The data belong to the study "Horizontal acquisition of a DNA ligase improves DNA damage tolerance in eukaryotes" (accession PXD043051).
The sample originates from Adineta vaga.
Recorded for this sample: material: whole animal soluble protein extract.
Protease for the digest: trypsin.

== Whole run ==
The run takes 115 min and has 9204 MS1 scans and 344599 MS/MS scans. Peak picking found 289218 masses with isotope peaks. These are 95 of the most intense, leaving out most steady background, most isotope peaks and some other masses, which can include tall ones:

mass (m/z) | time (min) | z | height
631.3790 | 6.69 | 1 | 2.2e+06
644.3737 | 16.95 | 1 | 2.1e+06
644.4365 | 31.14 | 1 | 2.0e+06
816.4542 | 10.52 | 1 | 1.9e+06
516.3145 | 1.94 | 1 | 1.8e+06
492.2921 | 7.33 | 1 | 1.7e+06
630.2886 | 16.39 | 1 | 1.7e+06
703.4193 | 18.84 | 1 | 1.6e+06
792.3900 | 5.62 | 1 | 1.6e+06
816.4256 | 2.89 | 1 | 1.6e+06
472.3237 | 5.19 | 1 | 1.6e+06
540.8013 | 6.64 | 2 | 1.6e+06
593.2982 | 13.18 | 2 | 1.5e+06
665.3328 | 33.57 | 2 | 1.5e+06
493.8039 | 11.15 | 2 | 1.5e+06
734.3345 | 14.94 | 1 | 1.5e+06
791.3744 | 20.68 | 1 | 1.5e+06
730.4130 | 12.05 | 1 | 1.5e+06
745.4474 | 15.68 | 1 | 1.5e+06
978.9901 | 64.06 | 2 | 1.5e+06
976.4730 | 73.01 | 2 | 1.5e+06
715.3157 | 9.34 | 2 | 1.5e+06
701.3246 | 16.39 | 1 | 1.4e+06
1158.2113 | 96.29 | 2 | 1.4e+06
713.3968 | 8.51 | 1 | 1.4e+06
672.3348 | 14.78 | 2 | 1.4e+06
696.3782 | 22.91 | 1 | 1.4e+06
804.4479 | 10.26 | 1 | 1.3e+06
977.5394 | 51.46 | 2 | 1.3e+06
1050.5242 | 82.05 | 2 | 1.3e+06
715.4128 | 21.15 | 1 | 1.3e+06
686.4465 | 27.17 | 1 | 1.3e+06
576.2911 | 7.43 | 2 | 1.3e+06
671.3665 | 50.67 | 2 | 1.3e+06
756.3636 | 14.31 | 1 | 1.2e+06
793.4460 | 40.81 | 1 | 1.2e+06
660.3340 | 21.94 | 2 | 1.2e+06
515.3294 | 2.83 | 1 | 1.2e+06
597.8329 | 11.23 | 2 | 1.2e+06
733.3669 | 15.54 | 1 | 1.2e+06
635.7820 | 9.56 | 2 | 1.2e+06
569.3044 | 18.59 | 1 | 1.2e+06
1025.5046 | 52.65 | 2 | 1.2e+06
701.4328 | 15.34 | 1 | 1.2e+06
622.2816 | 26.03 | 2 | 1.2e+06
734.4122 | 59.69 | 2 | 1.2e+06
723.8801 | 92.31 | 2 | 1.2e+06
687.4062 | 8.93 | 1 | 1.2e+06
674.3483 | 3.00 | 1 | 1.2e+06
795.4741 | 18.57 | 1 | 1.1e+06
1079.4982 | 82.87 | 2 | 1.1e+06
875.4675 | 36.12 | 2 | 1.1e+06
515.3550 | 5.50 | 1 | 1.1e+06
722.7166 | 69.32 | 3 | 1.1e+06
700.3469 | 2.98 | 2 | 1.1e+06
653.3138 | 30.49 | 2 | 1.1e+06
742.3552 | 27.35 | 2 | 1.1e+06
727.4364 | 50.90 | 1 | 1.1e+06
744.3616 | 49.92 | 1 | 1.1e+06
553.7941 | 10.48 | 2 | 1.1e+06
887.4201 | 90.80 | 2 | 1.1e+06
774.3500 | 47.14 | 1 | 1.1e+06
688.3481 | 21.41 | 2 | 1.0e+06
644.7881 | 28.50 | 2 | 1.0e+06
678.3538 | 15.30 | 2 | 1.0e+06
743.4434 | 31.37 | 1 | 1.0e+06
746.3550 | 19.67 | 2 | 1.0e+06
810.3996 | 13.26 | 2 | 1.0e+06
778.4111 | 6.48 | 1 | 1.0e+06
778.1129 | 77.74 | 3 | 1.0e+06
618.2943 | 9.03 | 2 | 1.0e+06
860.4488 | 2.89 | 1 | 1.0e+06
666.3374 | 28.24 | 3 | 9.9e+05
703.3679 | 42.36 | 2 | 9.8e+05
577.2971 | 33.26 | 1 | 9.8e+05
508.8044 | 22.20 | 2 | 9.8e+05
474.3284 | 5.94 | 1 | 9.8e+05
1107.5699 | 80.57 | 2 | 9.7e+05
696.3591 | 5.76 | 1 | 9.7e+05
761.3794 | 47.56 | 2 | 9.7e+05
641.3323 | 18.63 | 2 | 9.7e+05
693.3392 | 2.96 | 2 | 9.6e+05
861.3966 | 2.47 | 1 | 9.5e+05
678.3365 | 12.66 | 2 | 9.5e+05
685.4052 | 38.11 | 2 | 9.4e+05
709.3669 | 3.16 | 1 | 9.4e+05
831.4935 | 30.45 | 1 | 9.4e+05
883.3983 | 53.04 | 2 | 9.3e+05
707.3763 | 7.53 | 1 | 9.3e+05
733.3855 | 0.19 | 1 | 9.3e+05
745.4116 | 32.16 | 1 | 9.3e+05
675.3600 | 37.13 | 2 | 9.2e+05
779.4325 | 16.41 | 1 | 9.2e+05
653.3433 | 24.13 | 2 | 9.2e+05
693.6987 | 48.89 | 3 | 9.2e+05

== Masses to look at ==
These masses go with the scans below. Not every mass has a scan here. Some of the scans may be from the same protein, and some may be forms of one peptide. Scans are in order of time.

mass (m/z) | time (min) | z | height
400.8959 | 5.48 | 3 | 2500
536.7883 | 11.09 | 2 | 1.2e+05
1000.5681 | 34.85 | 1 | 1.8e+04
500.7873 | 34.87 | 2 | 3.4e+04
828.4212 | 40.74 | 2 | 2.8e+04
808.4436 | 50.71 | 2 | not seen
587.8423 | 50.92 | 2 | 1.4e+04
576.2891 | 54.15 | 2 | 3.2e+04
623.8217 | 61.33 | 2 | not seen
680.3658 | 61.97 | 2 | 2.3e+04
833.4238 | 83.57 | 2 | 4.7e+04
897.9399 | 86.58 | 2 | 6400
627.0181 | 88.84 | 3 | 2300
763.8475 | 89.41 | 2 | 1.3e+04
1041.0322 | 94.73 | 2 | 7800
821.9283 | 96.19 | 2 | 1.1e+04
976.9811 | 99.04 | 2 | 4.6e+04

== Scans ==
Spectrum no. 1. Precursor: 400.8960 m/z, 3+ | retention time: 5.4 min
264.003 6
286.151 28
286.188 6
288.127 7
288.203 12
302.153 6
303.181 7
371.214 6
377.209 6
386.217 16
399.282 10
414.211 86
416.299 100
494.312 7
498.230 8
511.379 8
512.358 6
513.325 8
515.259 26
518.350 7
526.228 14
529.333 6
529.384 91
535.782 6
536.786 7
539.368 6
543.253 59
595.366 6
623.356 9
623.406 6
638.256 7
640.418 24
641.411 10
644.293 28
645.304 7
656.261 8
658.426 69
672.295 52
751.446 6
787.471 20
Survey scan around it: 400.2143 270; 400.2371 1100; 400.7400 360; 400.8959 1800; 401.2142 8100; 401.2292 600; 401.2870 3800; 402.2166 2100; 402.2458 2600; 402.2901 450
Hits:
1. REQEELLRK (prob. 0.99)
Explained peaks: 286.151 [b(2)] | 286.188 [y(2)-17] | 386.217 [a(3)] | 414.211 [b(3)] | 416.299 [y(3)] | 512.358 [y(4)-17] | 515.259 [a(4)] | 526.228 [b(4)-17] | 529.384 [y(4)] | 543.253 [b(4)] | 640.418 [y(5)-18] | 658.426 [y(5)] | 672.295 [b(5)] | 787.471 [y(6)]

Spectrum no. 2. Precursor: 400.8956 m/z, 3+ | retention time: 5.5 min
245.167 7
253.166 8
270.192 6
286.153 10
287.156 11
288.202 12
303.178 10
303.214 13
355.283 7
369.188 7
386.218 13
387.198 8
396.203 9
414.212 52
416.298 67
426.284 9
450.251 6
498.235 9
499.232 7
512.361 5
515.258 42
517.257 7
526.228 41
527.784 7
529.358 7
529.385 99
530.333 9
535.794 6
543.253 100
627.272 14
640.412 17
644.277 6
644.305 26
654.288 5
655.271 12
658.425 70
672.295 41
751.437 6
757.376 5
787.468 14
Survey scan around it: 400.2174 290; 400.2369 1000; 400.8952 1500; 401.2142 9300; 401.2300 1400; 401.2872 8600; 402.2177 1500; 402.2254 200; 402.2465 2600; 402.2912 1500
Same precursor as scan 1 and at about the same time. The peaks in common include scan 1's b(2), b(3), b(4), b(5), y(3), y(4), y(5) and y(6).
Hits:
1. REQEELLRK (prob. 0.99)
Explained peaks: 270.192 [internal-LR] | 286.153 [b(2)] | 303.214 [y(2)] | 386.218 [a(3)] | 396.203 [b(3)-18] | 414.212 [b(3)] | 416.298 [y(3)] | 512.361 [y(4)-17] | 515.258 [a(4)] | 526.228 [b(4)-17] | 527.784 [b(8)^2+] | 529.385 [y(4)] | 543.253 [b(4)] | 640.412 [y(5)-18] | 644.305 [a(5)] | 654.288 [b(5)-18] | 655.271 [b(5)-17] | 658.425 [y(5)] | 672.295 [b(5)] | 787.468 [y(6)]

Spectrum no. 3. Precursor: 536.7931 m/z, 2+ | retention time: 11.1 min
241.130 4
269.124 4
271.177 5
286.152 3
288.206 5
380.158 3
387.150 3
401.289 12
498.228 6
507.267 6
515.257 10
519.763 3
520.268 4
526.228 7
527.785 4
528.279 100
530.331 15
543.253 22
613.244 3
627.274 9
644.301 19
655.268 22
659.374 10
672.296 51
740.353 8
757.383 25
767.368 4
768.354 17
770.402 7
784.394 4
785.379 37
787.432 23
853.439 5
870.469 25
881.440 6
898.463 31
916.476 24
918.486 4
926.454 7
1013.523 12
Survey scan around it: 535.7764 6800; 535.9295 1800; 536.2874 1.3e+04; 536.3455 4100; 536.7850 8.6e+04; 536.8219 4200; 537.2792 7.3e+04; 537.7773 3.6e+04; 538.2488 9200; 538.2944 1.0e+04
Relative to scan 2, this peptide measures about 128.09 Da lighter. Recurring here: that scan's b(2), b(4) and b(5). Moved by the same mass: that scan's y(3) to 288.206 (y(2) here), y(4) to 401.289 (y(3) here), y(5) to 530.331 (y(4) here), y(6) to 659.374 (y(5) here).
Hits:
1. REQEELLR (prob. 0.99)
Explained peaks: 269.124 [b(2)-17] | 271.177 [y(2)-17] | 286.152 [b(2)] | 288.206 [y(2)] | 387.150 [internal-EQE] | 401.289 [y(3)] | 515.257 [a(4)] | 526.228 [b(4)-17] | 527.785 [precursor-18^2+] | 528.279 [precursor-17^2+] | 530.331 [y(4)] | 543.253 [b(4)] | 644.301 [a(5)] | 655.268 [b(5)-17] | 659.374 [y(5)] | 672.296 [b(5)] | 757.383 [a(6)] | 767.368 [b(6)-18] | 768.354 [b(6)-17] | 770.402 [y(6)-17] | 785.379 [b(6)] | 787.432 [y(6)] | 870.469 [a(7)] | 881.440 [b(7)-17] | 898.463 [b(7)] | 916.476 [y(7)]

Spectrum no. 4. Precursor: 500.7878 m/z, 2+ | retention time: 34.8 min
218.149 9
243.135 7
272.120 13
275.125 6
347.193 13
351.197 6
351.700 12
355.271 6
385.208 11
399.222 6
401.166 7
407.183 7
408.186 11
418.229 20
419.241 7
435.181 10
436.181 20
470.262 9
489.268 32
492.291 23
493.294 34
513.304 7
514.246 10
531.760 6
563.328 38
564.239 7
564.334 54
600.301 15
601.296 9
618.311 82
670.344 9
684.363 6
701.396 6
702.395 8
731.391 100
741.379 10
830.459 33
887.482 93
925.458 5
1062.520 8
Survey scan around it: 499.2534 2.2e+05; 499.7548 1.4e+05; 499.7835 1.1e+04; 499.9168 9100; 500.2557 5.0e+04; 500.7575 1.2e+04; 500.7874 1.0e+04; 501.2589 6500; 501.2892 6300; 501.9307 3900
Hits:
1. IGVLEAAEAK (prob. 0.99)
Explained peaks: 218.149 [y(2)] | 243.135 [internal-LE] | 347.193 [y(3)] | 385.208 [internal-LEAA] | 399.222 [internal-GVLE] | 401.166 [internal-EAAE] | 418.229 [y(4)] | 489.268 [y(5)] | 600.301 [y(6)-18] | 618.311 [y(6)] | 731.391 [y(7)] | 830.459 [y(8)] | 887.482 [y(9)]

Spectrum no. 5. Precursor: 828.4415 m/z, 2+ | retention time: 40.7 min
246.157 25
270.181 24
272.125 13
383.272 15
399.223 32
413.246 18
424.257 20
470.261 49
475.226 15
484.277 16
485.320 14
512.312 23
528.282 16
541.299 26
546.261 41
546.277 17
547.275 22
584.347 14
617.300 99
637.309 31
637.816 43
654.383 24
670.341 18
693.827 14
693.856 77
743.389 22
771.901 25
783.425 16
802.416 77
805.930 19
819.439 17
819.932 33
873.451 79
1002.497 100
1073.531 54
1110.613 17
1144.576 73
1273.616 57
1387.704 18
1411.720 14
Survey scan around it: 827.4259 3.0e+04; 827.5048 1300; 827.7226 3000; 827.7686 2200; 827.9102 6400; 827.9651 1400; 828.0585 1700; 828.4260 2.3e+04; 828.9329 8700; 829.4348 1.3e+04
Hits:
1. IGVLEAAEAQVEAEAR (prob. 0.99)
Explained peaks: 246.157 [y(2)] | 270.181 [b(3)] | 272.125 [internal-EAA] | 383.272 [b(4)] | 413.246 [internal-VLEA] | 512.312 [b(5)] | 637.309 [y(12)^2+] | 637.816 [y(12)^2+ iso1] | 654.383 [b(7)] | 693.856 [y(13)^2+] | 743.389 [y(14)^2+] | 771.901 [y(15)^2+] | 783.425 [b(8)] | 802.416 [y(7)] | 819.439 [precursor-18^2+] | 819.932 [precursor-17^2+] | 873.451 [y(8)] | 1002.497 [y(9)] | 1073.531 [y(10)] | 1144.576 [y(11)] | 1273.616 [y(12)]

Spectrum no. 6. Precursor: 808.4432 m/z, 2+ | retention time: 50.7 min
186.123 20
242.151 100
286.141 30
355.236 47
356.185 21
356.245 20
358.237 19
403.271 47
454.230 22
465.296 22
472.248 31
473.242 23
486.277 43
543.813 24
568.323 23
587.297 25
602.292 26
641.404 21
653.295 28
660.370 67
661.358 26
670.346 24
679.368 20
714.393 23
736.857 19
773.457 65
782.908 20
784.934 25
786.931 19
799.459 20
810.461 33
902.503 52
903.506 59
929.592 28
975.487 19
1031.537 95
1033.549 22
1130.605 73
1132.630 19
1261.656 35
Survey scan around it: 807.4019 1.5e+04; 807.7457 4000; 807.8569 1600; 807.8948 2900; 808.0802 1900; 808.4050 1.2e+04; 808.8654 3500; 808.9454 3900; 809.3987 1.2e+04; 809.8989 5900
Hits:
1. LQLMVEEIDAAK(+57.02)AK (prob. 0.55)
2. LQLMVEEIDAAKAK(+57.02) (prob. 0.15)
3. anything else (prob. 0.30)
Explained peaks under the best match: 242.151 [b(2)] | 355.236 [b(3)] | 403.271 [y(3)] | 473.242 [internal-LMVE] | 486.277 [b(4)] | 568.323 [b(5)-17] | 660.370 [y(6)] | 679.368 [y(12)-17^2+] | 714.393 [b(6)] | 773.457 [y(7)] | 902.503 [y(8)] | 903.506 [y(8) iso1] | 1031.537 [y(9)] | 1130.605 [y(10)] | 1261.656 [y(11)]

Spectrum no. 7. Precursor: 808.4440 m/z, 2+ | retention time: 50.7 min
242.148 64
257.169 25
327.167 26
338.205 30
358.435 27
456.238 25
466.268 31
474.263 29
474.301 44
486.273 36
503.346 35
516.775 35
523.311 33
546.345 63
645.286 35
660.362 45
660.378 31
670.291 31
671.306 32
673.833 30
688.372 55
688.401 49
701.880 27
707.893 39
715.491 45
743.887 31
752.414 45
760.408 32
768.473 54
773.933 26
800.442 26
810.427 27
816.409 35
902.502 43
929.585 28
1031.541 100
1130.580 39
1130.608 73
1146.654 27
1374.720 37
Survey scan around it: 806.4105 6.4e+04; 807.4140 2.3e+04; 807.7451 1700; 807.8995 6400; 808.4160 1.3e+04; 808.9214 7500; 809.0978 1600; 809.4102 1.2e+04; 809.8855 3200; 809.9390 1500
Hits:
1. LQLMVEEIDAAK(+57.02)AK (prob. 0.35)
2. anything else (prob. 0.65)
Explained peaks: 242.148 [b(2)] | 338.205 [b(3)-17] | 474.301 [y(4)] | 486.273 [b(4)] | 660.362 [y(6)] | 902.502 [y(8)] | 1031.541 [y(9)] | 1130.608 [y(10)] | 1374.720 [y(12)]

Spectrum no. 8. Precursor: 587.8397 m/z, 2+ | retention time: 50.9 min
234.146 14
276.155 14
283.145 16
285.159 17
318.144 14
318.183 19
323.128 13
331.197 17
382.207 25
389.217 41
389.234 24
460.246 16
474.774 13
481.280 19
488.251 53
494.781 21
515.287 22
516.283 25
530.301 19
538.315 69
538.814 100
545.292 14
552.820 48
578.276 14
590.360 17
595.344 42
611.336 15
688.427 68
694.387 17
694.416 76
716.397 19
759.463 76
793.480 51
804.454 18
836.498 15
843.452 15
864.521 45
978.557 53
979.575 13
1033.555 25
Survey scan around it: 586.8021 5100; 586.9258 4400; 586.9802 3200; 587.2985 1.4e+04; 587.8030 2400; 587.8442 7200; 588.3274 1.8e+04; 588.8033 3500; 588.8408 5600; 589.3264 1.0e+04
Hits:
1. VPNAVVFTISK (prob. 0.90)
Explained peaks: 234.146 [y(2)] | 285.159 [internal-NAV] | 382.207 [b(4)] | 481.280 [b(5)] | 538.315 [y(10)^2+] | 595.344 [y(5)] | 694.416 [y(6)] | 793.480 [y(7)] | 864.521 [y(8)] | 978.557 [y(9)]

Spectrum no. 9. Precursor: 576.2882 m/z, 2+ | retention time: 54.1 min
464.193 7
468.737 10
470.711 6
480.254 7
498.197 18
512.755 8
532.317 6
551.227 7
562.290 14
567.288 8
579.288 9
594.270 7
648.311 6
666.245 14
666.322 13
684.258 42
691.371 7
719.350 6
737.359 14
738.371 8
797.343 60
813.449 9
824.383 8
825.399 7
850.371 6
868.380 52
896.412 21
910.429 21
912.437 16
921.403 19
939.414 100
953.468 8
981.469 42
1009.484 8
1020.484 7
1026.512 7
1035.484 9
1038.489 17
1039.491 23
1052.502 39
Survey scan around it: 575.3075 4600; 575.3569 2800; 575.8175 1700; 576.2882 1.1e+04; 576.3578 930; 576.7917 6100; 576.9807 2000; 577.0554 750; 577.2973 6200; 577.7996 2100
Hits: unidentified

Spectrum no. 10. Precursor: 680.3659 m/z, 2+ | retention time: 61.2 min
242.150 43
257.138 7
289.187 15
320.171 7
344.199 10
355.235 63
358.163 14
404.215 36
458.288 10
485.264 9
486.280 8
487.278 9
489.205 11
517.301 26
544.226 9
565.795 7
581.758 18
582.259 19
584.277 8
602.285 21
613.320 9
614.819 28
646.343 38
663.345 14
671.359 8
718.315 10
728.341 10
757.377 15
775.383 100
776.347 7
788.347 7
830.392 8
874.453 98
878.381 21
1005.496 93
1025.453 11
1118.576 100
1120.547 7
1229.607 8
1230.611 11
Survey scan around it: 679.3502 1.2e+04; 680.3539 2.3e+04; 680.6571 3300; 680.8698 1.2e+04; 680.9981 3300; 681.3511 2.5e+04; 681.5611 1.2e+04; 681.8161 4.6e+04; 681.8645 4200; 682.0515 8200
Hits:
1. LQLMVEEIDAAK (prob. 0.99)
Explained peaks: 242.150 [b(2)] | 289.187 [y(3)] | 344.199 [internal-LMV] | 355.235 [b(3)] | 358.163 [internal-VEE] | 404.215 [y(4)] | 486.280 [b(4)] | 489.205 [internal-MVEE] | 517.301 [y(5)] | 614.819 [y(11)-18^2+] | 646.343 [y(6)] | 671.359 [precursor-18^2+] | 757.377 [y(7)-18] | 775.383 [y(7)] | 874.453 [y(8)] | 1005.496 [y(9)] | 1118.576 [y(10)] | 1229.607 [y(11)-17] | 1230.611 [y(11)-17 iso1]

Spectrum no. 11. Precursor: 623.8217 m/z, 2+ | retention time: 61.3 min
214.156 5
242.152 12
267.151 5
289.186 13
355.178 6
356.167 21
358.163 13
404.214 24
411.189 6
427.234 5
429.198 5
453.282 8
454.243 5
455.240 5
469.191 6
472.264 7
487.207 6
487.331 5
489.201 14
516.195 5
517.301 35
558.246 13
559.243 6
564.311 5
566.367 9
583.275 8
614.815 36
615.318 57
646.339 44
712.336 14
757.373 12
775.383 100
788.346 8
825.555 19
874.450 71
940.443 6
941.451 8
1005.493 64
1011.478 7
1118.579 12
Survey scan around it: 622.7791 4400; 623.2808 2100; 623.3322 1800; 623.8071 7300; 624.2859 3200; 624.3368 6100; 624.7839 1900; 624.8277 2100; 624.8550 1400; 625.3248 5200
Against scan 10, this peptide measures about 113.09 Da lighter. The peaks in common include scan 10's y(3), y(4), y(5), y(6), y(7), y(8), y(9) and y(10). Moved by the same mass: scan 10's b(3) to 242.152 (b(2) here).
Hits:
1. QLMVEEIDAAK (prob. 0.99)
Explained peaks: 214.156 [a(2)] | 242.152 [b(2)] | 289.186 [y(3)] | 355.178 [b(3)-18] | 356.167 [b(3)-17] | 358.163 [internal-VEE] | 404.214 [y(4)] | 429.198 [internal-EIDA] | 454.243 [b(4)-18] | 455.240 [b(4)-17] | 472.264 [b(4)] | 487.207 [internal-EEID] | 489.201 [internal-MVEE] | 517.301 [y(5)] | 614.815 [precursor-18^2+] | 615.318 [precursor-17^2+] | 646.339 [y(6)] | 712.336 [b(6)-18] | 757.373 [y(7)-18] | 775.383 [y(7)] | 874.450 [y(8)] | 940.443 [b(8)-18] | 1005.493 [y(9)] | 1011.478 [b(9)-18] | 1118.579 [y(10)]

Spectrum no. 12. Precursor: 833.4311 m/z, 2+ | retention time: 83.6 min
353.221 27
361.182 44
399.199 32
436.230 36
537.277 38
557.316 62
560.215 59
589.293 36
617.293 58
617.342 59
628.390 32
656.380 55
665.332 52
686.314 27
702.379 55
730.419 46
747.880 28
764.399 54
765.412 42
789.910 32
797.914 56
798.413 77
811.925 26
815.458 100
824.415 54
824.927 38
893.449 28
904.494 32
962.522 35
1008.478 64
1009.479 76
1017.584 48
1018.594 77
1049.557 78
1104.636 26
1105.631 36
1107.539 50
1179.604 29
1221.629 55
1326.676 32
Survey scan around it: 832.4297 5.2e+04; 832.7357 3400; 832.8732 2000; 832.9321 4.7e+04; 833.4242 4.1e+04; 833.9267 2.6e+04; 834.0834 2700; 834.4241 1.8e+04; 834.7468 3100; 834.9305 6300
Hits:
1. APATFESFLLLDGER (prob. 0.99)
Explained peaks: 361.182 [y(3)] | 589.293 [y(5)] | 617.293 [b(6)] | 686.314 [b(7)-18] | 702.379 [y(6)] | 797.914 [y(14)^2+] | 798.413 [y(14)^2+ iso1] | 815.458 [y(7)] | 824.415 [precursor-18^2+] | 824.927 [precursor-17^2+] | 962.522 [y(8)] | 1049.557 [y(9)]

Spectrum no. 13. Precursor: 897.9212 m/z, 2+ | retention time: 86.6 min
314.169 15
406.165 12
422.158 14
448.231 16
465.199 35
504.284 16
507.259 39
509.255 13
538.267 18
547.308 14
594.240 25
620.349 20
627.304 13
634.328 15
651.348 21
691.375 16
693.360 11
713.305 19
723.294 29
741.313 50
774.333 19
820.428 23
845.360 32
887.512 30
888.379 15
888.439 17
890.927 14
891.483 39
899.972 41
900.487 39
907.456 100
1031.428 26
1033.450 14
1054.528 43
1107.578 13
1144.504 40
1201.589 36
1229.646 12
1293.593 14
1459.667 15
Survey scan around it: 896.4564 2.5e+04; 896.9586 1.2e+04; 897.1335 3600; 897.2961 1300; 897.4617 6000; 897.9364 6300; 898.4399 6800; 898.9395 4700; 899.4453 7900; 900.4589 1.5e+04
Hits:
1. LINYFIDAAYEC(+57.02)FR (prob. 0.90)
Explained peaks: 465.199 [y(3)-17] | 504.284 [b(4)] | 538.267 [internal-INYF] | 594.240 [y(4)-17] | 634.328 [b(5)-17] | 651.348 [b(5)] | 774.333 [y(5)] | 845.360 [y(6)] | 1031.428 [y(8)] | 1144.504 [y(9)]

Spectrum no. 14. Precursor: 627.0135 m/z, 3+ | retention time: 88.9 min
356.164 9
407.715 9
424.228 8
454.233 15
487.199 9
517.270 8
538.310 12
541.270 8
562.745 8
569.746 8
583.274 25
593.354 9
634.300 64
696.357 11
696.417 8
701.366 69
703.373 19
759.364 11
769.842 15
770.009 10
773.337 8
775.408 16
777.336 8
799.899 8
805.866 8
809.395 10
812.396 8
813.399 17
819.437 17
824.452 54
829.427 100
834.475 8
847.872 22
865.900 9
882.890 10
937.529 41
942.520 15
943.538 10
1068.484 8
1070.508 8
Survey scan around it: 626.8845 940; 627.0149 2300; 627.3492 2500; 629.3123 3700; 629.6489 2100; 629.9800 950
Hits:
1. LKPVGAEELIQYFIMK (prob. 0.90)
Explained peaks: 454.233 [internal-PVGAE] | 538.310 [y(4)] | 583.274 [internal-PVGAEE] | 701.366 [y(5)] | 812.396 [y(6)-17] | 819.437 [y(14)^2+] | 824.452 [b(8)] | 829.427 [y(6)] | 937.529 [b(9)] | 942.520 [y(7)]

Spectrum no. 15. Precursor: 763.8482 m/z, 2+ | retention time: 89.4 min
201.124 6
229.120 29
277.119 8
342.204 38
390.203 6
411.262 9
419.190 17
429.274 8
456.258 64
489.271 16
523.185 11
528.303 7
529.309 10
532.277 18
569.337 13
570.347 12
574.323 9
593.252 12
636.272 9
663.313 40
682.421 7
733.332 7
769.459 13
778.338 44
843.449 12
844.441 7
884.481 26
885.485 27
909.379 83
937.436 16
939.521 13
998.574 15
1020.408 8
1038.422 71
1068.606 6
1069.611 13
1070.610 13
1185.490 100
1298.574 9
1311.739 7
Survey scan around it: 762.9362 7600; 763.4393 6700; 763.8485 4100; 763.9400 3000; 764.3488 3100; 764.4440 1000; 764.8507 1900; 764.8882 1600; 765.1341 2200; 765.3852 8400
Hits:
1. DLIFEMDMLEDR (prob. 0.99)
Explained peaks: 201.124 [a(2)] | 229.120 [b(2)] | 277.119 [internal-FE] | 342.204 [b(3)] | 390.203 [internal-IFE] | 419.190 [y(3)] | 489.271 [b(4)] | 523.185 [internal-FEMD] | 532.277 [y(4)] | 593.252 [y(9)^2+] | 663.313 [y(5)] | 778.338 [y(6)] | 909.379 [y(7)] | 1020.408 [y(8)-18] | 1038.422 [y(8)] | 1185.490 [y(9)] | 1298.574 [y(10)]

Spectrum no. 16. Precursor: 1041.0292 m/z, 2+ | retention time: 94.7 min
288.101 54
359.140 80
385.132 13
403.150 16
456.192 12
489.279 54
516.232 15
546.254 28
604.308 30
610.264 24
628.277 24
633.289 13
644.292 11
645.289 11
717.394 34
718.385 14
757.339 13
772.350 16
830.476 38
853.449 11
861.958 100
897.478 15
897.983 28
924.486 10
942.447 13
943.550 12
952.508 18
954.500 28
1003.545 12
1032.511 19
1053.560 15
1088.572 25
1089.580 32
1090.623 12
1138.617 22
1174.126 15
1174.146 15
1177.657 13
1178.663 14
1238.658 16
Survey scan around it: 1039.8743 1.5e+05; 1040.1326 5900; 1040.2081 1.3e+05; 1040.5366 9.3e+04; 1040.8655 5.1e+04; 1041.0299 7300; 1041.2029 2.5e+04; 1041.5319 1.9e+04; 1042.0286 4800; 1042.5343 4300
Hits:
1. (+42.01)-MNAPATFESFLLLDGERK (prob. 0.99)
Explained peaks: 288.101 [b(2)] | 359.140 [b(3)] | 456.192 [b(4)] | 489.279 [y(4)] | 546.254 [internal-PATFE] | 604.308 [y(5)] | 610.264 [b(6)-18] | 628.277 [b(6)] | 633.289 [internal-PATFES] | 717.394 [y(6)] | 718.385 [y(12)-18^2+] | 757.339 [b(7)-18] | 830.476 [y(7)] | 853.449 [y(15)-17^2+] | 861.958 [y(15)^2+] | 897.478 [y(16)^2+] | 897.983 [y(16)^2+ iso1] | 954.500 [y(17)^2+] | 1032.511 [precursor-17^2+] | 1090.623 [y(9)] | 1177.657 [y(10)] | 1178.663 [y(10) iso1]
Apparently also in the isolation window: DESALQQAVATVGPISVAIDAGHTSFQLYK, 3+, precursor 1039.54. Ions: 403.150 [b(4)] | 516.232 [b(5)] | 644.292 [b(6)] | 772.350 [b(7)]

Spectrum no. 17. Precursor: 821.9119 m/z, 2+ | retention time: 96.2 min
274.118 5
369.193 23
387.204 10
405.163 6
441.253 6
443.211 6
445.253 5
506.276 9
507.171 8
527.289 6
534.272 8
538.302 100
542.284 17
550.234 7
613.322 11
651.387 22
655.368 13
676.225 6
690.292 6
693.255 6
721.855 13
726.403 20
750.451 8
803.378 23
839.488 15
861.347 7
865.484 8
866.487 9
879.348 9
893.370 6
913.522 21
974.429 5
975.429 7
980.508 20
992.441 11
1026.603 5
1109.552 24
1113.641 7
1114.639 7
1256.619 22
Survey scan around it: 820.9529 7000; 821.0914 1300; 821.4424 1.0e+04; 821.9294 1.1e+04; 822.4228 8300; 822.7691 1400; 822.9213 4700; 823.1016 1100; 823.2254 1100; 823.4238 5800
Hits:
1. ISWFEDDVIPFFK (prob. 0.99)
Explained peaks: 274.118 [internal-SW] | 369.193 [b(3)-18] | 387.204 [b(3)] | 441.253 [y(3)] | 443.211 [internal-DDVI] | 506.276 [a(4)] | 507.171 [internal-FEDD] | 534.272 [b(4)] | 538.302 [y(4)] | 550.234 [internal-SWFE] | 651.387 [y(5)] | 721.855 [y(11)^2+] | 750.451 [y(6)] | 865.484 [y(7)] | 866.487 [y(7) iso1] | 893.370 [b(7)] | 974.429 [b(8)-18] | 980.508 [y(8)] | 992.441 [b(8)] | 1109.552 [y(9)] | 1256.619 [y(10)]

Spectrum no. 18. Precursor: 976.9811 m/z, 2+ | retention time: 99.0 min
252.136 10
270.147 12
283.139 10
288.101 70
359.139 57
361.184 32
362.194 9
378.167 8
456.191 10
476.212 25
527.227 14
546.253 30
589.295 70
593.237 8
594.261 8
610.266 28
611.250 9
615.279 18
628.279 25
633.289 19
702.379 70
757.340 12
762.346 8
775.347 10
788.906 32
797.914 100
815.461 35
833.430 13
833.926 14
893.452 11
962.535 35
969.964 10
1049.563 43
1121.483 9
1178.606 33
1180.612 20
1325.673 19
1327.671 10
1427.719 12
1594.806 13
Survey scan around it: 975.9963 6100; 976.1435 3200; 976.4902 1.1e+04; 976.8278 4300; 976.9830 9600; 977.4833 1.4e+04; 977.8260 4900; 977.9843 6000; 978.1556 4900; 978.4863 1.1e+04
Relative to scan 16, the neutral mass is about 128.10 Da lighter. Recurring here: scan 16's b(2), b(3), b(4) and b(6). Moved by the same mass: that scan's y(4) to 361.184 (y(3) here), y(5) to 476.212 (y(4) here), y(6) to 589.295 (y(5) here), y(7) to 702.379 (y(6) here), y(9) to 962.535 (y(8) here).
Hits:
1. (+42.01)-MNAPATFESFLLLDGER (prob. 0.99)
Explained peaks: 252.136 [internal-PAT-18] | 270.147 [internal-PAT] | 283.139 [internal-NAP] | 288.101 [b(2)] | 359.139 [b(3)] | 361.184 [y(3)] | 378.167 [internal-TFE] | 456.191 [b(4)] | 476.212 [y(4)] | 527.227 [b(5)] | 546.253 [internal-PATFE] | 589.295 [y(5)] | 610.266 [b(6)-18] | 611.250 [b(6)-17] | 628.279 [b(6)] | 633.289 [internal-PATFES] | 702.379 [y(6)] | 757.340 [b(7)-18] | 775.347 [b(7)] | 788.906 [y(14)-18^2+] | 797.914 [y(14)^2+] | 815.461 [y(7)] | 833.430 [y(15)^2+] | 833.926 [y(15)^2+ iso1] | 962.535 [y(8)] | 1049.563 [y(9)] | 1178.606 [y(10)] | 1325.673 [y(11)] | 1594.806 [y(14)]

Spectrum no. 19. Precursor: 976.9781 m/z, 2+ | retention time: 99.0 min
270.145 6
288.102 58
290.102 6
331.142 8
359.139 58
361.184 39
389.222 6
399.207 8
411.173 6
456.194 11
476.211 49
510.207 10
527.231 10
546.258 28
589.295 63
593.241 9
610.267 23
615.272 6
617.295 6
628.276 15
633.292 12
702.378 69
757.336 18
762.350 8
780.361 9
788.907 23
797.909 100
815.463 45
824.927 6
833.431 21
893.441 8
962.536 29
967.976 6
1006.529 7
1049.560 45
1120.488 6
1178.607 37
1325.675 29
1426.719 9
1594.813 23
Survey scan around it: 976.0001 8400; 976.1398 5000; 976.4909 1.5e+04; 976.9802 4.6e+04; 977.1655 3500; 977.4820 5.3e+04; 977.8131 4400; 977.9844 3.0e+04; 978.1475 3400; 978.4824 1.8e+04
Same precursor as scan 18 and at about the same time. The peaks in common include that scan's y(7), y(8), y(9), y(10), y(11), y(14), y(14)^2+ and y(15)^2+.
Hits:
1. (+42.01)-MNAPATFESFLLLDGER (prob. 0.99)
Explained peaks: 270.145 [internal-PAT] | 288.102 [b(2)] | 331.142 [a(3)] | 359.139 [b(3)] | 361.184 [y(3)] | 456.194 [b(4)] | 476.211 [y(4)] | 510.207 [b(5)-17] | 527.231 [b(5)] | 546.258 [internal-PATFE] | 589.295 [y(5)] | 610.267 [b(6)-18] | 628.276 [b(6)] | 633.292 [internal-PATFES] | 702.378 [y(6)] | 757.336 [b(7)-18] | 788.907 [y(14)-18^2+] | 797.909 [y(14)^2+] | 815.463 [y(7)] | 833.431 [y(15)^2+] | 962.536 [y(8)] | 967.976 [precursor-18^2+] | 1049.560 [y(9)] | 1120.488 [b(10)-18] | 1178.607 [y(10)] | 1325.675 [y(11)] | 1426.719 [y(12)] | 1594.813 [y(14)]

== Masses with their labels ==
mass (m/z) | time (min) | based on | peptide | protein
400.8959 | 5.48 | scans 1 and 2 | REQEELLRK | Uncharacterized protein (A0A816B333)
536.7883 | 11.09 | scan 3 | REQEELLR | Uncharacterized protein (A0A816B333)
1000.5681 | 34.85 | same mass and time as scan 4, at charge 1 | IGVLEAAEAK | a variant or close relative of Uncharacterized protein (A0A816B333)
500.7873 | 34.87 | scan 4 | IGVLEAAEAK | a variant or close relative of Uncharacterized protein (A0A816B333)
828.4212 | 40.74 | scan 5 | IGVLEAAEAQVEAEAR | Uncharacterized protein (A0A816B333)
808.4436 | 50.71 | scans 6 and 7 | LQLMVEEIDAAK(+57.02)AK (uncertain) | Uncharacterized protein (A0A816B333), if the peptide is right
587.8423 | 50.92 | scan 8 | VPNAVVFTISK | R3H domain-containing protein (A0A815N1R5)
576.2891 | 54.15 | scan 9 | unlabelled | -
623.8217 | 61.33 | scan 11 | QLMVEEIDAAK | Uncharacterized protein (A0A816B333)
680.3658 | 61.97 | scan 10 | LQLMVEEIDAAK | Uncharacterized protein (A0A816B333)
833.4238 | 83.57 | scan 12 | APATFESFLLLDGER | R3H domain-containing protein (A0A815N1R5)
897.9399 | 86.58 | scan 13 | LINYFIDAAYEC(+57.02)FR | Uncharacterized protein (A0A815PH45)
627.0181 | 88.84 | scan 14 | LKPVGAEELIQYFIMK | Uncharacterized protein (A0A815PH45)
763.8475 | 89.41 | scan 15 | DLIFEMDMLEDR | R3H domain-containing protein (A0A815N1R5)
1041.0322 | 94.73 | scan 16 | (+42.01)-MNAPATFESFLLLDGERK | R3H domain-containing protein (A0A815N1R5)
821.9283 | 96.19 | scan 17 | ISWFEDDVIPFFK | R3H domain-containing protein (A0A815N1R5)
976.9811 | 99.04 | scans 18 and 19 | (+42.01)-MNAPATFESFLLLDGER | R3H domain-containing protein (A0A815N1R5)

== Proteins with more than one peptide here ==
- Scans 1, 2, 3, 4, 5, 10 and 11: 6 peptides of Uncharacterized protein (XAT740_LOCUS47940, A0A816B333, Adineta ricciae) or of its close relatives. Scans 6 and 7 may belong here too.
- Scans 8, 12, 15, 16, 17, 18 and 19: 6 peptides of R3H domain-containing protein (XAT740_LOCUS35751, A0A815N1R5, Adineta ricciae). These scans cover residues 246-258, 343-360, 369-379 and 436-447 of its 459 residues.
- Scans 13 and 14: 2 peptides of Uncharacterized protein (XAT740_LOCUS36795, A0A815PH45, Adineta ricciae). These scans cover residues 358-373 and 446-459 of its 635 residues.